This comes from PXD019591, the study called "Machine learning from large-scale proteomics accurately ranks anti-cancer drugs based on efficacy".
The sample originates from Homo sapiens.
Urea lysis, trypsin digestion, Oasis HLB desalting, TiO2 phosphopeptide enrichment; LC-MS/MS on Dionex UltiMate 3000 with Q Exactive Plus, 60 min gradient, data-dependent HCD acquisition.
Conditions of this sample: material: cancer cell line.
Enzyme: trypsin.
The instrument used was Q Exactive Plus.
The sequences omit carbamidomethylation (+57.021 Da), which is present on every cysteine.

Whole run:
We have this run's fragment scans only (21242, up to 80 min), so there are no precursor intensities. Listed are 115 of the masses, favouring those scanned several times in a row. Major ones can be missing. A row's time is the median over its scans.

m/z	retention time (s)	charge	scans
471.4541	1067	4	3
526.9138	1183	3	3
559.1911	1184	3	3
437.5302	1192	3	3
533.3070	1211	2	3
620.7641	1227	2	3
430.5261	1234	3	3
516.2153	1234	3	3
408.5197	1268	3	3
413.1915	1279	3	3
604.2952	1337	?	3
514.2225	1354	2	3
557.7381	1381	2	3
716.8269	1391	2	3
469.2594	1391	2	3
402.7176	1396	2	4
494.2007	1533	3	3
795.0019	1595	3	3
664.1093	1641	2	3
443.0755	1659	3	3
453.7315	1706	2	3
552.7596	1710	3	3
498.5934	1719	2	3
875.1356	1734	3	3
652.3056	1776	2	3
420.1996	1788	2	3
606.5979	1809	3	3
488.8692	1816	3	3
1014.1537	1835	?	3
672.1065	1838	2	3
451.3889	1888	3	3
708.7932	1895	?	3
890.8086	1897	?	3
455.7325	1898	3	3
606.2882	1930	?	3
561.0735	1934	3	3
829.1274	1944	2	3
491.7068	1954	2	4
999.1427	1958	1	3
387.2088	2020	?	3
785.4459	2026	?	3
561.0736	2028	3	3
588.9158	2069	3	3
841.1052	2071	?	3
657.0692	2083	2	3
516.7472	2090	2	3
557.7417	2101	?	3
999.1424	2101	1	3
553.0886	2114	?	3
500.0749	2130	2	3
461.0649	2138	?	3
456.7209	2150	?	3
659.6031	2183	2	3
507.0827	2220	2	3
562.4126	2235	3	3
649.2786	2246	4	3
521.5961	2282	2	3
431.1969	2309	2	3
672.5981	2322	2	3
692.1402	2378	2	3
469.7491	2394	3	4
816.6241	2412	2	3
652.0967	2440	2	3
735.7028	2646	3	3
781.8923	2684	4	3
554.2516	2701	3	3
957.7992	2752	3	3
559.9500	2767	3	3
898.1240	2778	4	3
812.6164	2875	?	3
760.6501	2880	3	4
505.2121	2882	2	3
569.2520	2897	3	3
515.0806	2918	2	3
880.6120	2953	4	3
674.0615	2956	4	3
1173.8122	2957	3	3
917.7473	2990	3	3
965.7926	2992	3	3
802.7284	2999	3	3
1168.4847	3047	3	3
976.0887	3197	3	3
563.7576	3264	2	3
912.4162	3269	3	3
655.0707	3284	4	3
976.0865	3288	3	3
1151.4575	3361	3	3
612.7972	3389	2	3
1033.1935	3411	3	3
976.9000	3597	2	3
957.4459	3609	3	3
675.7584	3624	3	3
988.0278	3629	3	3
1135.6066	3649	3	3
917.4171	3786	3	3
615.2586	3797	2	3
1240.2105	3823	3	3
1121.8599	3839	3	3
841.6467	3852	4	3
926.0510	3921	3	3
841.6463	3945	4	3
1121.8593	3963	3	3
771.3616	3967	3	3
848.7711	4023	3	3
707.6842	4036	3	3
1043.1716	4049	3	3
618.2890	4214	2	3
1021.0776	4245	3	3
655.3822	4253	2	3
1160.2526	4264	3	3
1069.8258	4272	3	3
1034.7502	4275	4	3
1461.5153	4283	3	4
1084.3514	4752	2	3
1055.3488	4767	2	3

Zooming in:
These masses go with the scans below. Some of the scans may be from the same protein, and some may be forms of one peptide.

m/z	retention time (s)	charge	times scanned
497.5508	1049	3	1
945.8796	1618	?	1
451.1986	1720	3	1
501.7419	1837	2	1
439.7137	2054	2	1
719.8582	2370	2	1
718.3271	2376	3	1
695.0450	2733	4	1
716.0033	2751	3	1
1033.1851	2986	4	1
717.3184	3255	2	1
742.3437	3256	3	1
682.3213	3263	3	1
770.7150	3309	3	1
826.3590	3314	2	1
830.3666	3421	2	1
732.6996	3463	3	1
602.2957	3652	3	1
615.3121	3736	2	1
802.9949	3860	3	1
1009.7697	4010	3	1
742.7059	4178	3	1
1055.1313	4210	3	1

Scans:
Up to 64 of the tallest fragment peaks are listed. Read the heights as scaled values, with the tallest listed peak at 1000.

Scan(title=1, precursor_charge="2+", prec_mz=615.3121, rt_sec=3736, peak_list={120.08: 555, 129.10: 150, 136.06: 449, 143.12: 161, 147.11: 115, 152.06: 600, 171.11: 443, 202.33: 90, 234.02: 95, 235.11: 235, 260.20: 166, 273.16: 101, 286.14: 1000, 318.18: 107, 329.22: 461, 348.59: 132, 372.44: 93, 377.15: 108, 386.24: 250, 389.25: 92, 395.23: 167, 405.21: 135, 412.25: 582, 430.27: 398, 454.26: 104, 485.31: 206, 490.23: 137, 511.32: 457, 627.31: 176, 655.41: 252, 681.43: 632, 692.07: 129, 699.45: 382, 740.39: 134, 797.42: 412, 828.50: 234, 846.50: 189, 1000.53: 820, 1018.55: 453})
Suggested sequence: IGDFGLVTS[Phospho]LK, 98%
Protein: Interferon-induced, double-stranded RNA-activated protein kinase (EIF2AK2, P19525)
Peak labels: immonium F = 120.08; y1-H2O = 129.10; a2 = 143.12; y1 = 147.11; b2 = 171.11; y2 = 260.20; b3 = 286.14; FGL internal = 318.18; y3-H3PO4 = 329.22; GDFG internal = 377.15; y4-H3PO4 = 430.27; b5 = 490.23; y5 = 627.31; y6 = 740.39; y7 = 797.42; y8-H3PO4 = 846.50; y10-H3PO4 = 1018.55

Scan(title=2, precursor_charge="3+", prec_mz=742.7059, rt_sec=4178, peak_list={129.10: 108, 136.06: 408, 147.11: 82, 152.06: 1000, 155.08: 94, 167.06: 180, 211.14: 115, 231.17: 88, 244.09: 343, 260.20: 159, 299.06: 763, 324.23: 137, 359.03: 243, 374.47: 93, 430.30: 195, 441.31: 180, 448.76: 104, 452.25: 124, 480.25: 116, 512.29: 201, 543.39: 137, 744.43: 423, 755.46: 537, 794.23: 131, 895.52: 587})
Suggested sequence: ADGAPSAAPPDGLLAS[Phospho]PDLGLLK, 90%
Protein: Transcription factor JunD (JUND, P17535)
Peak labels: y1-H2O = 129.10; y1 = 147.11; b3 = 244.09; y2 = 260.20; y4 = 430.30; PPDGL internal = 480.25; y5 = 543.39; y15-H3PO4^2+ = 744.43; y7 = 755.46; y9-H3PO4 = 895.52

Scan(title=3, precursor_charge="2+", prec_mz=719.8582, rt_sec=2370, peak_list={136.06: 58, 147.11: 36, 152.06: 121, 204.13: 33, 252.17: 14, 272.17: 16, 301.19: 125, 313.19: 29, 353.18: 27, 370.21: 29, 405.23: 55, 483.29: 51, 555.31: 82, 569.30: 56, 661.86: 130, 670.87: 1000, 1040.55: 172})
Suggested sequence: RFTPPSTALS[Phospho]PGK, 98%
Protein: Runt-related transcription factor 1 (RUNX1, Q01196)
Peak labels: y1 = 147.11; y2 = 204.13; y3 = 301.19; y4-H3PO4 = 370.21; b3 = 405.23; y5-H3PO4 = 483.29; b11-H3PO4^2+ = 569.30; p-H3PO4^2+ = 670.87; b10-H3PO4 = 1040.55

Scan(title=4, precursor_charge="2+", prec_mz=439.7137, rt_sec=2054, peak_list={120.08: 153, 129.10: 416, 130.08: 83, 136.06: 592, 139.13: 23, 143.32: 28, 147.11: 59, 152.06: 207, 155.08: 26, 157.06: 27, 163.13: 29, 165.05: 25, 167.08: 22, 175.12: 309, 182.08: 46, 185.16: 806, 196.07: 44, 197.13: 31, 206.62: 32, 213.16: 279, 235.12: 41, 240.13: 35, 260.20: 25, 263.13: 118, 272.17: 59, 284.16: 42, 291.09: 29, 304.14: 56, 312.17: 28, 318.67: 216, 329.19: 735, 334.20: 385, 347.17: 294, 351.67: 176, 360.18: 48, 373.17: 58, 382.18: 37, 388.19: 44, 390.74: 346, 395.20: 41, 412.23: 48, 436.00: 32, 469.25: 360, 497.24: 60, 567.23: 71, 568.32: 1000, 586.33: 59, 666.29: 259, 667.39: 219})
Suggested sequence: unidentified

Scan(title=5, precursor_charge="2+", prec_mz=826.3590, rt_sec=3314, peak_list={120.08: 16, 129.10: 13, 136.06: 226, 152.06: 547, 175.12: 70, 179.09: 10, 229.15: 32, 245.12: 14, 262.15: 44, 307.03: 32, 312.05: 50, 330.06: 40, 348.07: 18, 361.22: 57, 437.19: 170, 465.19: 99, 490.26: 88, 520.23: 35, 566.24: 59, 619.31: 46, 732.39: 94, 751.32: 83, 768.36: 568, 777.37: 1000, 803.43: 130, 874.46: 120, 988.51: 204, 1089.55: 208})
Suggested sequence: [Gln->pyro-Glu]-QFS[Phospho]HTNAALEEVSR, 99%
Protein: Reticulon-3 (RTN3, O95197)
Peak labels: immonium F = 120.08; y1 = 175.12; y2-NH3 = 245.12; y2 = 262.15; y3 = 361.22; b4-H3PO4 = 465.19; y4 = 490.26; b5-H3PO4 = 566.24; y5 = 619.31; y6 = 732.39; b7-H3PO4 = 751.32; p-H3PO4^2+ = 777.37; y7 = 803.43; y8 = 874.46; y9 = 988.51; y10 = 1089.55

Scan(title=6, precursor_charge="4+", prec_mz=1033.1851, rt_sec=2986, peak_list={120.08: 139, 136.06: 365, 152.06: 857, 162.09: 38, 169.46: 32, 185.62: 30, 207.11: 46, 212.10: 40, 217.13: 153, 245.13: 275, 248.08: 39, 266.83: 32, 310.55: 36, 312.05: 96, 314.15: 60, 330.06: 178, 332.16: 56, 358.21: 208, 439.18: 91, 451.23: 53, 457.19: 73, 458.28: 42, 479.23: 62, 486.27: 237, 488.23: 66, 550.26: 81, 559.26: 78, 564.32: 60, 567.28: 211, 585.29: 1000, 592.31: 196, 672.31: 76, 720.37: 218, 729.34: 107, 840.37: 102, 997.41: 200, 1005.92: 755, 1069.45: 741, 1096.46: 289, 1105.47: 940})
Suggested sequence: FSPFLQTAEDNTQDEVAGAPADHHGPS[Phospho]DEEQGSPPEDK, 90%
Protein: Ras-responsive element-binding protein 1 (RREB1, Q92766)
Peak labels: immonium F = 120.08; a2 = 207.11; PF-CO internal = 217.13; PF internal = 245.13; b3-H2O = 314.15; b3 = 332.16; PFL internal = 358.21; PPED internal = 439.18; a4 = 451.23; b4 = 479.23; PFLQ internal = 486.27; y4 = 488.23; y5-H2O = 567.28; y5 = 585.29; b5 = 592.31; y6 = 672.31; b6 = 720.37; y7 = 729.34; y8-NH3 = 840.37; y19-H3PO4^2+ = 1005.92; y22-H3PO4^2+ = 1105.47

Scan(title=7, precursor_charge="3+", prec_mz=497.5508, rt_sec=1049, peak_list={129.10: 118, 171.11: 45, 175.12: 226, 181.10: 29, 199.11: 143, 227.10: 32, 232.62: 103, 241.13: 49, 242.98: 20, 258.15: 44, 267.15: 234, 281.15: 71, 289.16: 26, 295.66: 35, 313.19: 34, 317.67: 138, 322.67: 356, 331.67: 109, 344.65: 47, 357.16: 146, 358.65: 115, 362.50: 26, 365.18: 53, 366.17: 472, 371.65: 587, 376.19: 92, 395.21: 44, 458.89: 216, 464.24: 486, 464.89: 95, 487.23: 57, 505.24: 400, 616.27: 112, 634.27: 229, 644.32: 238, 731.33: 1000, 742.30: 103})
Suggested sequence: no reliable match

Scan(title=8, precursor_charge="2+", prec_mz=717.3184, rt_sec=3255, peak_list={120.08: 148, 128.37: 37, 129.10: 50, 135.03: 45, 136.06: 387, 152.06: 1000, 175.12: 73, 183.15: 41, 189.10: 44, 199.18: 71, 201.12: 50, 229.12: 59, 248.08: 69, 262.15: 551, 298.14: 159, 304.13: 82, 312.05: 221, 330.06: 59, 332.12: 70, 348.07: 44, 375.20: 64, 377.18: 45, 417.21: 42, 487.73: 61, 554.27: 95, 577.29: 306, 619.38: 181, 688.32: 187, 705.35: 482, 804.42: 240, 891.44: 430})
Suggested sequence: IDS[Phospho]FSVQSLDSR, 99%
Protein: TATA element modulatory factor (TMF1, P82094)
Peak labels: immonium F = 120.08; y1 = 175.12; a2 = 201.12; b2 = 229.12; y2 = 262.15; b3-H3PO4 = 298.14; y3 = 377.18; y10-H3PO4^2+ = 554.27; y5 = 577.29; y6-NH3 = 688.32; y6 = 705.35; y7 = 804.42; y8 = 891.44

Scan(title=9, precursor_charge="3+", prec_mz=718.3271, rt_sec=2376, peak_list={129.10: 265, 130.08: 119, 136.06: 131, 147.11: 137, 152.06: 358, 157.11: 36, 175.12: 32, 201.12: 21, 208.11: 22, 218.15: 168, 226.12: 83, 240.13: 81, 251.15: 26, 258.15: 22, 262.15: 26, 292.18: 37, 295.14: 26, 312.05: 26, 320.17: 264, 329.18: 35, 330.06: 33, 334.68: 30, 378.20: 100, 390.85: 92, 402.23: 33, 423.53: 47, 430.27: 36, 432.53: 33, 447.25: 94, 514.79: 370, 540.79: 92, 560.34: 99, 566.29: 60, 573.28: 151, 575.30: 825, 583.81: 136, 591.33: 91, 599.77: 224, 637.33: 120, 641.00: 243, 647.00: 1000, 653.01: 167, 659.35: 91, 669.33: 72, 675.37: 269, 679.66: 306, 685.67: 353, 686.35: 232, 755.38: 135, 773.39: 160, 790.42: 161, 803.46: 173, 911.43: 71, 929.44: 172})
Suggested sequence: RYPSS[Phospho]ISSS[Phospho]PQKDLTQAK, 45%; RYPS[Phospho]SISSS[Phospho]PQKDLTQAK, 25%; RYPSSIS[Phospho]SS[Phospho]PQKDLTQAK, 10%; RYPSS[Phospho]ISS[Phospho]SPQKDLTQAK, 5%
Protein: Ubiquitin-associated protein 2-like (UBAP2L, Q14157)
Peak labels for the first candidate: y1-H2O = 129.10; y1-NH3 = 130.08; y1 = 147.11; y2-NH3 = 201.12; y2 = 218.15; a2 = 292.18; b2 = 320.17; y3-NH3 = 329.18; y7^2+ = 402.23; y4 = 447.25; y9^2+ = 514.79; y5 = 560.34; b5-H3PO4 = 573.28; y6 = 675.37; p-H3PO4^3+ = 685.67; b7-H3PO4 = 773.39; y7 = 803.46

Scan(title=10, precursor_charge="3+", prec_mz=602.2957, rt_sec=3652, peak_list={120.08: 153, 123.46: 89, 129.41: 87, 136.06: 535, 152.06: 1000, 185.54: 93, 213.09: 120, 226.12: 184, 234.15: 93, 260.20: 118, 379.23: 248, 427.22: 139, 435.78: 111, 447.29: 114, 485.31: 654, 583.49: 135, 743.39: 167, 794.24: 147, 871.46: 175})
Suggested sequence: QIS[Phospho]LPDLSQEEPQLK, 65%; QISLPDLS[Phospho]QEEPQLK, 25%
Protein: Mitochondrial fission regulator 1 (MTFR1, Q15390)
Peak labels for the first candidate: y2 = 260.20; y7-H2O^2+ = 427.22; y4 = 485.31; y6 = 743.39; y7 = 871.46

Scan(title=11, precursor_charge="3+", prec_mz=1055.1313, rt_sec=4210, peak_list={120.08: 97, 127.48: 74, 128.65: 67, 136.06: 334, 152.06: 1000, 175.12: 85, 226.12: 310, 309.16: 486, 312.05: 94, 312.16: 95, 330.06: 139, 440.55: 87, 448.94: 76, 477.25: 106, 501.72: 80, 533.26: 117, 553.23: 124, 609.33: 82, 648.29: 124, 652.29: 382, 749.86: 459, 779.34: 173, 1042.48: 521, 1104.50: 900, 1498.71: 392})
Suggested sequence: DEPQT[Phospho]VPDVPSFGESPPLSPIDMDTQER, 50%; DEPQTVPDVPS[Phospho]FGESPPLSPIDMDTQER, 20%; DEPQTVPDVPSFGES[Phospho]PPLSPIDMDTQER, 15%
Protein: Transcription factor JunD (JUND, P17535)
Peak labels for the first candidate: immonium F = 120.08; y1 = 175.12; PQ internal = 226.12; VPD internal = 312.16; y4 = 533.26; b5-H3PO4 = 553.23; y5 = 648.29; b6-H3PO4 = 652.29; y13^2+ = 749.86; y6 = 779.34; y9 = 1104.50; y13 = 1498.71

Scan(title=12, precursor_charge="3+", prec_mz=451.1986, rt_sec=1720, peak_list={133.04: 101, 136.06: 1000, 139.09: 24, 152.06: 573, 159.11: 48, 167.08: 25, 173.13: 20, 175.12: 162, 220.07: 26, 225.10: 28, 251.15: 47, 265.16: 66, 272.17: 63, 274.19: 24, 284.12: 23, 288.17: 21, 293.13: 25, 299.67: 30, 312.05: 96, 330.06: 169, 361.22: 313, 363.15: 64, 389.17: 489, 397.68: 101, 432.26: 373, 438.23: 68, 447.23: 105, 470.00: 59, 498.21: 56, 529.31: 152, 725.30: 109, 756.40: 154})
Suggested sequence: CSLHSAS[Phospho]PASVR, 95%; CSLHS[Phospho]ASPASVR, 5%
Protein: NHS-like protein 3 (NHSL3, Q9P206)
Peak labels for the first candidate: a1 = 133.04; y1 = 175.12; a2 = 220.07; y5^2+ = 265.16; y2 = 274.19; b5-H2O^2+ = 284.12; b5^2+ = 293.13; y6-H3PO4^2+ = 299.67; y3 = 361.22; b7-H3PO4^2+ = 363.15; y4 = 432.26; y9-H3PO4^2+ = 447.23; b4 = 498.21; y5 = 529.31; b7-H3PO4 = 725.30; y8-H3PO4 = 756.40

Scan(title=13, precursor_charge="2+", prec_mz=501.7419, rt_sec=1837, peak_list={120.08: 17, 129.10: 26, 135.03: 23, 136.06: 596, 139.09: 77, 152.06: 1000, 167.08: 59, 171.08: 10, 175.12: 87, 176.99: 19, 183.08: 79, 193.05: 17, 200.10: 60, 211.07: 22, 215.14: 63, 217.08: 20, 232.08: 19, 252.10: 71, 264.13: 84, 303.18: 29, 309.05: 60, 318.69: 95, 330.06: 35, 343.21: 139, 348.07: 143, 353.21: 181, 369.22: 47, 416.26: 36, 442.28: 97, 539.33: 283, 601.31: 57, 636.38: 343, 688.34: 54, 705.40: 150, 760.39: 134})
Suggested sequence: AQS[Phospho]PPVPAR, 99%
Protein: Centrosome and spindle pole-associated protein 1 (CSPP1, Q1MSJ5)
Peak labels: y1 = 175.12; b2-NH3 = 183.08; b2 = 200.10; y6^2+ = 318.69; y3 = 343.21; y7-H3PO4^2+ = 353.21; y4 = 442.28; y5 = 539.33; y6 = 636.38; y7-H3PO4 = 705.40

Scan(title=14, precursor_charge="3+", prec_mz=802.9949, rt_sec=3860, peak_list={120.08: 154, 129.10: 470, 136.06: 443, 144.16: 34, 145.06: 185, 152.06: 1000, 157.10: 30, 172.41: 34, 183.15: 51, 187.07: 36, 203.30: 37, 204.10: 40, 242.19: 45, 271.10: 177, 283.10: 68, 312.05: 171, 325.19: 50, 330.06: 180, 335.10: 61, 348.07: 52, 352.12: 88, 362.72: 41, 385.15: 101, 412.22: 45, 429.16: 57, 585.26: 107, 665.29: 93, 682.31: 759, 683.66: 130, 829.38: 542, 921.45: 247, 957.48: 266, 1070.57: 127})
Suggested sequence: SGS[Phospho]SS[Phospho]PDSEITELKFPSINHD, 35%; SGSS[Phospho]S[Phospho]PDSEITELKFPSINHD, 30%; SGS[Phospho]S[Phospho]SPDSEITELKFPSINHD, 10%
Protein: CTP synthase 1 (CTPS1, P17812), if the peptide is right
Peak labels for the first candidate: immonium F = 120.08; b2 = 145.06; LK internal = 242.19; y2 = 271.10; y3 = 385.15; PSIN internal = 412.22; PDSE internal = 429.16; y5 = 585.26; y6-NH3 = 665.29; y6 = 682.31; y7 = 829.38; y16^2+ = 921.45; y8 = 957.48; y9 = 1070.57

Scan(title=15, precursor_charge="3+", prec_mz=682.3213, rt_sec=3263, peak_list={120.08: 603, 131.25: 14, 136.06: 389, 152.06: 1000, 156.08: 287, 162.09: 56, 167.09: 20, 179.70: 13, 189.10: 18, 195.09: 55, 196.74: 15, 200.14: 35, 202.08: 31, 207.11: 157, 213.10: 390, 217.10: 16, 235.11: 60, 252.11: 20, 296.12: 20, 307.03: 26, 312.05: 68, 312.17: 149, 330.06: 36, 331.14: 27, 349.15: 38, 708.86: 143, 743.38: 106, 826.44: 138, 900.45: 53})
Suggested sequence: FSNIS[Phospho]PENHISLTNVVGH, 99%
Protein: Interferon-inducible double-stranded RNA-dependent protein kinase activator A (PRKRA, O75569)
Peak labels: immonium F = 120.08; y1 = 156.08; y2-H2O = 195.09; SN internal = 202.08; a2 = 207.11; y2 = 213.10; b2-H2O = 217.10; b2 = 235.11; NH internal = 252.11; y3 = 312.17; b3-H2O = 331.14; b3 = 349.15; y13^2+ = 708.86; y14-H3PO4^2+ = 743.38; y8 = 826.44; y17-H3PO4^2+ = 900.45

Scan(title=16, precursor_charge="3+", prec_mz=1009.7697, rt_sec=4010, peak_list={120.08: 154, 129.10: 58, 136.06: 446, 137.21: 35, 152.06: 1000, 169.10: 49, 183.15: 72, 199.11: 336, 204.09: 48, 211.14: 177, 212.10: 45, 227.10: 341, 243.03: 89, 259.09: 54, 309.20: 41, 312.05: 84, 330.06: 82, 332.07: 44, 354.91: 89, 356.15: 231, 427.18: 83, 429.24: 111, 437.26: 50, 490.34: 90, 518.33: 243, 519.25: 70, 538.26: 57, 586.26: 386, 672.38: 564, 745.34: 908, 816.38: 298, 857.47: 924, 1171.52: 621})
Suggested sequence: IS[Phospho]IFDNLDVVSEDEEAPEEAPENGSNK, 40%; ISIFDNLDVVS[Phospho]EDEEAPEEAPENGSNK, 15%
Protein: Peregrin (BRPF1, P55201), if the peptide is right
Peak labels for the first candidate: immonium F = 120.08; y1-H2O = 129.10; PEE internal = 356.15; EEAP internal = 427.18; y5 = 519.25; y11^2+ = 586.26; y7 = 745.34; y8 = 816.38; y11 = 1171.52

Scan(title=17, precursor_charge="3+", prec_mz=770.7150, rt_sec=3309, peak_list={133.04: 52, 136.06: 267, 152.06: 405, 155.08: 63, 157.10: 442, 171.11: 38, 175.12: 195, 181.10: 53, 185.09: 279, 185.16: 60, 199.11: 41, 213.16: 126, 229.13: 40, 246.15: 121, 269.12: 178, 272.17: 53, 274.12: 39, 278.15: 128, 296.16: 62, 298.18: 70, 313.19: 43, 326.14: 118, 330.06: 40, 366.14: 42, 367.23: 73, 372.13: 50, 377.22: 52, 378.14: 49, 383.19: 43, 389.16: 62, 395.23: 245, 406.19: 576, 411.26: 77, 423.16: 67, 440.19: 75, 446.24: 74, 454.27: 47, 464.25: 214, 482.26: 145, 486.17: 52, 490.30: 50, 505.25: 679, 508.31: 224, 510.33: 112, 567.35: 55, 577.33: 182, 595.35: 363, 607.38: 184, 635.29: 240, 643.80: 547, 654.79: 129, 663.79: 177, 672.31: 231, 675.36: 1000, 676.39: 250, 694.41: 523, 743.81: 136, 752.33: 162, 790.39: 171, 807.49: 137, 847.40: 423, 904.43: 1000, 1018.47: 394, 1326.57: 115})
Suggested sequence: SPPTVLVICGPGNNGGDGLVCAR, 99%
Protein: NAD(P)H-hydrate epimerase (NAXE, Q8NCW5)
Peak labels: immonium C(cam) = 133.04; GP internal = 155.08; a2 = 157.10; GL internal = 171.11; y1 = 175.12; PT-H2O internal = 181.10; b2 = 185.09; VL-CO internal = 185.16; PT internal = 199.11; VL internal = 213.16; y2-NH3 = 229.13; y2 = 246.15; PGN internal = 269.12; PPT-H2O internal = 278.15; PPT internal = 296.16; PTV internal = 298.18; GPGN internal = 326.14; CGPG internal = 372.13; b4 = 383.19; y3-NH3 = 389.16; PPTV internal = 395.23; y3 = 406.19; PTVL internal = 411.26; PGNNG internal = 440.19; a5 = 454.27; b5-H2O = 464.25; b5 = 482.26; y4 = 505.25; PPTVL internal = 508.31; PTVLV internal = 510.33; a6 = 567.35; b6-H2O = 577.33; b6 = 595.35; PPTVLV internal = 607.38; y13-NH3^2+ = 635.29; y13^2+ = 643.80; y14-NH3^2+ = 663.79; y14^2+ = 672.31; y6 = 675.36; b7 = 694.41; y15-NH3^2+ = 743.81; y7 = 790.39; b8 = 807.49; y8 = 847.40; y9 = 904.43; y10 = 1018.47; y14-NH3 = 1326.57

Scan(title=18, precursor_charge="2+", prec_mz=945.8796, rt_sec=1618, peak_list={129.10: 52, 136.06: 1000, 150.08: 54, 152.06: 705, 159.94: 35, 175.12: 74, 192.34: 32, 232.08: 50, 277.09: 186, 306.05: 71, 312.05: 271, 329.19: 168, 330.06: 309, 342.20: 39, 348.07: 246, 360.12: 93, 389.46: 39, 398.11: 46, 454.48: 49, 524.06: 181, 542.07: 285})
Suggested sequence: M[Oxidation]ETVSNASSSSNPSS[Phospho]PGR, 30%; M[Oxidation]ETVSNASSSS[Phospho]NPSSPGR, 5%; M[Oxidation]ETVSNASSSSNPS[Phospho]SPGR, 5%
Protein: Sister chromatid cohesion protein PDS5 homolog B (PDS5B, Q9NTI5), if the peptide is right
Peak labels for the first candidate: y1 = 175.12; b2 = 277.09; y3 = 329.19; b3-H2O = 360.12

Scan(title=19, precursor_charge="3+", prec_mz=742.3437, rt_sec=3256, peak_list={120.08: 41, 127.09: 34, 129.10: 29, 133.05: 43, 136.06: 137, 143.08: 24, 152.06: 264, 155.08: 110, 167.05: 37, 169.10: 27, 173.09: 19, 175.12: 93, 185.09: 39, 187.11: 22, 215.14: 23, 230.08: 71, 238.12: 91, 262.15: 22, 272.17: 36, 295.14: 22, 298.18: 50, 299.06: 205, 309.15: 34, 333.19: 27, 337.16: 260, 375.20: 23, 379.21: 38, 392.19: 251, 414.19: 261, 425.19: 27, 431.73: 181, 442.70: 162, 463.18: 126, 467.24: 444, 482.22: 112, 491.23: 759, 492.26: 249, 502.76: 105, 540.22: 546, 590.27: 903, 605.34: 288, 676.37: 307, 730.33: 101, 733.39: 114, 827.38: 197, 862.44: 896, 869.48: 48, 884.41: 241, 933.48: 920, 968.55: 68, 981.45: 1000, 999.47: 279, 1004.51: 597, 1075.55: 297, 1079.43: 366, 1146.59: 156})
Suggested sequence: [Acetyl]-AALGHLAGEAAAAPGPGT[Phospho]PCASR, 99%
Protein: UPF0488 protein C8orf33 (C8orf33, Q9H7E9)
Peak labels: PG-CO internal = 127.09; AA internal = 143.08; PG internal = 155.08; AP internal = 169.10; y1 = 175.12; b2 = 185.09; y2 = 262.15; b3 = 298.18; PGPG internal = 309.15; y3 = 333.19; y6-H3PO4^2+ = 337.16; ALGH internal = 379.21; y8-H3PO4^2+ = 414.19; b9^2+ = 431.73; y9-H3PO4^2+ = 442.70; y8^2+ = 463.18; b10^2+ = 467.24; y10-H3PO4^2+ = 491.23; b5 = 492.26; b11^2+ = 502.76; y10^2+ = 540.22; y5 = 590.27; b6 = 605.34; b7 = 676.37; y7-H3PO4 = 730.33; b8 = 733.39; y8-H3PO4 = 827.38; b9 = 862.44; y9-H3PO4 = 884.41; b10 = 933.48; y10-H3PO4 = 981.45; b11 = 1004.51; b12 = 1075.55; y10 = 1079.43; b13 = 1146.59

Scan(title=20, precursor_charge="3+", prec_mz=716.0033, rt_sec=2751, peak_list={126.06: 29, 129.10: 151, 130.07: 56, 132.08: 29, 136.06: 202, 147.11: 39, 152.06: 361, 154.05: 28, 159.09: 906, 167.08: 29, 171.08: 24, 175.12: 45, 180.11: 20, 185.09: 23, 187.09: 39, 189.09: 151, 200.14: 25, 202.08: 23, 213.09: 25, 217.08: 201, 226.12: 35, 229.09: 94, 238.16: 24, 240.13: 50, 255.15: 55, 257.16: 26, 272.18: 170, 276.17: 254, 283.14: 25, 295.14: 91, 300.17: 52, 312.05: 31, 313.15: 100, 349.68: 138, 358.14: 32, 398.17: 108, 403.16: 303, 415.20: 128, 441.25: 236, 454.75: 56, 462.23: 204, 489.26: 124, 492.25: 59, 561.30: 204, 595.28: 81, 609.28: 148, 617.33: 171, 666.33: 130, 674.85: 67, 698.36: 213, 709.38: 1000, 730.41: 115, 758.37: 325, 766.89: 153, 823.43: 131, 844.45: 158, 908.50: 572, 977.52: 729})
Suggested sequence: SEWLDPSQKS[Phospho]PLHVGETR, 99%
Protein: Transcription intermediary factor 1-alpha (TRIM24, O15164)
Peak labels: y2-NH3^2+ = 130.07; immonium W = 159.09; PS-H2O internal = 167.08; y1 = 175.12; PS internal = 185.09; a2 = 189.09; DP internal = 213.09; b2 = 217.08; QK internal = 257.16; WL-CO internal = 272.18; y2 = 276.17; PSQ-H2O internal = 295.14; WL internal = 300.17; PSQ internal = 313.15; y6^2+ = 349.68; b3 = 403.16; WLD internal = 415.20; PSQK internal = 441.25; y8^2+ = 454.75; y4 = 462.23; y9-H3PO4^2+ = 489.26; y5 = 561.30; y11-H3PO4^2+ = 617.33; y11^2+ = 666.33; y6 = 698.36; y13-H3PO4^2+ = 709.38; y13^2+ = 758.37; y14-H3PO4^2+ = 766.89; y15-H3PO4^2+ = 823.43; y8 = 908.50; y9-H3PO4 = 977.52

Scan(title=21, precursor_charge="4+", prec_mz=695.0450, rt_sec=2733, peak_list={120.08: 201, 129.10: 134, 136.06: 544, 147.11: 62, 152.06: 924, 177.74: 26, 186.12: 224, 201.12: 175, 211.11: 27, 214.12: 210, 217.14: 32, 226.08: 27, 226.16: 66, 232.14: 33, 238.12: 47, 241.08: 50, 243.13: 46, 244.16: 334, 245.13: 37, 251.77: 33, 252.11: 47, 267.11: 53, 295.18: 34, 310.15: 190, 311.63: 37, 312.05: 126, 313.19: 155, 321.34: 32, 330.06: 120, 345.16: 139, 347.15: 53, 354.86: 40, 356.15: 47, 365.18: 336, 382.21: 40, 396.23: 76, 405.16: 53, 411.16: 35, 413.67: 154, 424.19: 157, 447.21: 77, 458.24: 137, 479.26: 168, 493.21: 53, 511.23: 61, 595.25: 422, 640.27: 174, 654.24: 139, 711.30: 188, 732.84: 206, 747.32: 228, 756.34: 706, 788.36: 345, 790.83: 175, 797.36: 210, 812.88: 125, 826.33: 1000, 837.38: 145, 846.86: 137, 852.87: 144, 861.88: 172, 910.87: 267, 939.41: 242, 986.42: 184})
Suggested sequence: TAHNSEADLEESFNEHELEPSS[Phospho]PK, 98%
Protein: PHD finger protein 6 (PHF6, Q8IWS0)
Peak labels: immonium F = 120.08; y1-H2O = 129.10; y1 = 147.11; y2-H2O = 226.16; LE internal = 243.13; y2 = 244.16; HN internal = 252.11; EH internal = 267.11; b3 = 310.15; b6-H2O^2+ = 311.63; y3-H3PO4 = 313.19; b7-H2O^2+ = 347.15; b7^2+ = 356.15; y3 = 411.16; b8^2+ = 413.67; b4 = 424.19; b5-H2O = 493.21; b5 = 511.23; y5 = 595.25; b6 = 640.27; b7 = 711.30; y12^2+ = 747.32; y13^2+ = 790.83; b8 = 826.33; y7 = 837.38; y15-H2O^2+ = 910.87; b9 = 939.41

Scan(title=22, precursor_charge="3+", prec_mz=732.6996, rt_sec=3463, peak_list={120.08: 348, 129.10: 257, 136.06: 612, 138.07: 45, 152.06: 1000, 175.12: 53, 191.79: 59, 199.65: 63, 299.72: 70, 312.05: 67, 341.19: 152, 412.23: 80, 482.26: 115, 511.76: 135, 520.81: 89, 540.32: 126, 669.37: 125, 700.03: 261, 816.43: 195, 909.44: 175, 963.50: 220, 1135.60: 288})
Suggested sequence: SRPPLQDDLLFFEKAPS[Phospho]R, 99%
Protein: Mitochondrial fission regulator 1 (MTFR1, Q15390)
Peak labels: immonium F = 120.08; y1 = 175.12; b3 = 341.19; y4-H3PO4 = 412.23; y8-H3PO4^2+ = 482.26; b9^2+ = 511.76; y5-H3PO4 = 540.32; y6-H3PO4 = 669.37; p-H3PO4^3+ = 700.03; y7-H3PO4 = 816.43; b8 = 909.44; y8-H3PO4 = 963.50; b10 = 1135.60

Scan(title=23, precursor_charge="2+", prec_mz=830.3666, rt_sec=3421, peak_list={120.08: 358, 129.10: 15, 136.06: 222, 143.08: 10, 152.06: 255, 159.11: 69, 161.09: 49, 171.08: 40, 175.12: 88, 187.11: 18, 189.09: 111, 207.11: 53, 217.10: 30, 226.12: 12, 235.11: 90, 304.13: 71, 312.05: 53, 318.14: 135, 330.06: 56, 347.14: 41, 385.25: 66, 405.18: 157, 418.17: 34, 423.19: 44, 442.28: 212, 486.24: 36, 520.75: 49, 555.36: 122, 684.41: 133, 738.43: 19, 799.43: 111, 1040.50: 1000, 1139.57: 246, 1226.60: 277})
Suggested sequence: TSFSVGS[Phospho]DDELGPIR, 99%
Protein: Rho GTPase-activating protein 35 (ARHGAP35, Q9NRY4)
Peak labels: immonium F = 120.08; SV-CO internal = 159.11; a2 = 161.09; b2-H2O = 171.08; y1 = 175.12; SV internal = 187.11; b2 = 189.09; SF-CO internal = 207.11; SF-H2O internal = 217.10; SF internal = 235.11; b3-H2O = 318.14; y3 = 385.25; b4-H2O = 405.18; b4 = 423.19; y4 = 442.28; y10-H3PO4^2+ = 520.75; y5 = 555.36; y6 = 684.41; y7 = 799.43; y10-H3PO4 = 1040.50; y11-H3PO4 = 1139.57; y12-H3PO4 = 1226.60

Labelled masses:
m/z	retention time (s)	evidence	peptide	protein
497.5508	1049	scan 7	no label	-
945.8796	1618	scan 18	M[Oxidation]ETVSNASSSSNPSS[Phospho]PGR (only a guess)	PDS5B, if the peptide is right
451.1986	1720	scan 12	CSLHSAS[Phospho]PASVR (site uncertain)	NHSL3
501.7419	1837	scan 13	AQS[Phospho]PPVPAR	CSPP1
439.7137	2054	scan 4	no label	-
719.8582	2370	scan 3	RFTPPSTALS[Phospho]PGK	RUNX1
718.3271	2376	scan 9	RYPSS[Phospho]ISSS[Phospho]PQKDLTQAK (site uncertain)	UBAP2L
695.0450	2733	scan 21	TAHNSEADLEESFNEHELEPSS[Phospho]PK	PHF6
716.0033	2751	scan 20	SEWLDPSQKS[Phospho]PLHVGETR	TRIM24
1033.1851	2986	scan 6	FSPFLQTAEDNTQDEVAGAPADHHGPS[Phospho]DEEQGSPPEDK	RREB1
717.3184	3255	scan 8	IDS[Phospho]FSVQSLDSR	TMF1
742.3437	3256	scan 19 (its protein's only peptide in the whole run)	[Acetyl]-AALGHLAGEAAAAPGPGT[Phospho]PCASR	C8orf33 (rests on one peptide)
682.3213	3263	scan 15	FSNIS[Phospho]PENHISLTNVVGH	PRKRA
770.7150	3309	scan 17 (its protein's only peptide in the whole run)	SPPTVLVICGPGNNGGDGLVCAR	NAXE (rests on one peptide)
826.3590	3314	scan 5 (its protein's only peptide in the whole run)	[Gln->pyro-Glu]-QFS[Phospho]HTNAALEEVSR	RTN3 (rests on one peptide)
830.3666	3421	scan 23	TSFSVGS[Phospho]DDELGPIR	ARHGAP35
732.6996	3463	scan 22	SRPPLQDDLLFFEKAPS[Phospho]R	MTFR1
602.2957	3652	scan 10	QIS[Phospho]LPDLSQEEPQLK (site uncertain)	MTFR1
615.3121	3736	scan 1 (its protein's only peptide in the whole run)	IGDFGLVTS[Phospho]LK	EIF2AK2 (rests on one peptide)
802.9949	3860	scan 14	SGS[Phospho]SS[Phospho]PDSEITELKFPSINHD (only a guess)	CTPS1, if the peptide is right
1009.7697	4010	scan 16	IS[Phospho]IFDNLDVVSEDEEAPEEAPENGSNK (only a guess)	BRPF1, if the peptide is right
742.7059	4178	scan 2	ADGAPSAAPPDGLLAS[Phospho]PDLGLLK	JUND
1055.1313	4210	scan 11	DEPQT[Phospho]VPDVPSFGESPPLSPIDMDTQER (site uncertain)	JUND

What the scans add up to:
- Scans 2 and 11: 2 peptides of Transcription factor JunD (JUND, P17535). These scans cover residues 75-97 and 241-268 of its 347 residues.
- Scans 10 and 22: 2 peptides of Mitochondrial fission regulator 1 (MTFR1, Q15390). These scans cover residues 99-131 of its 333 residues.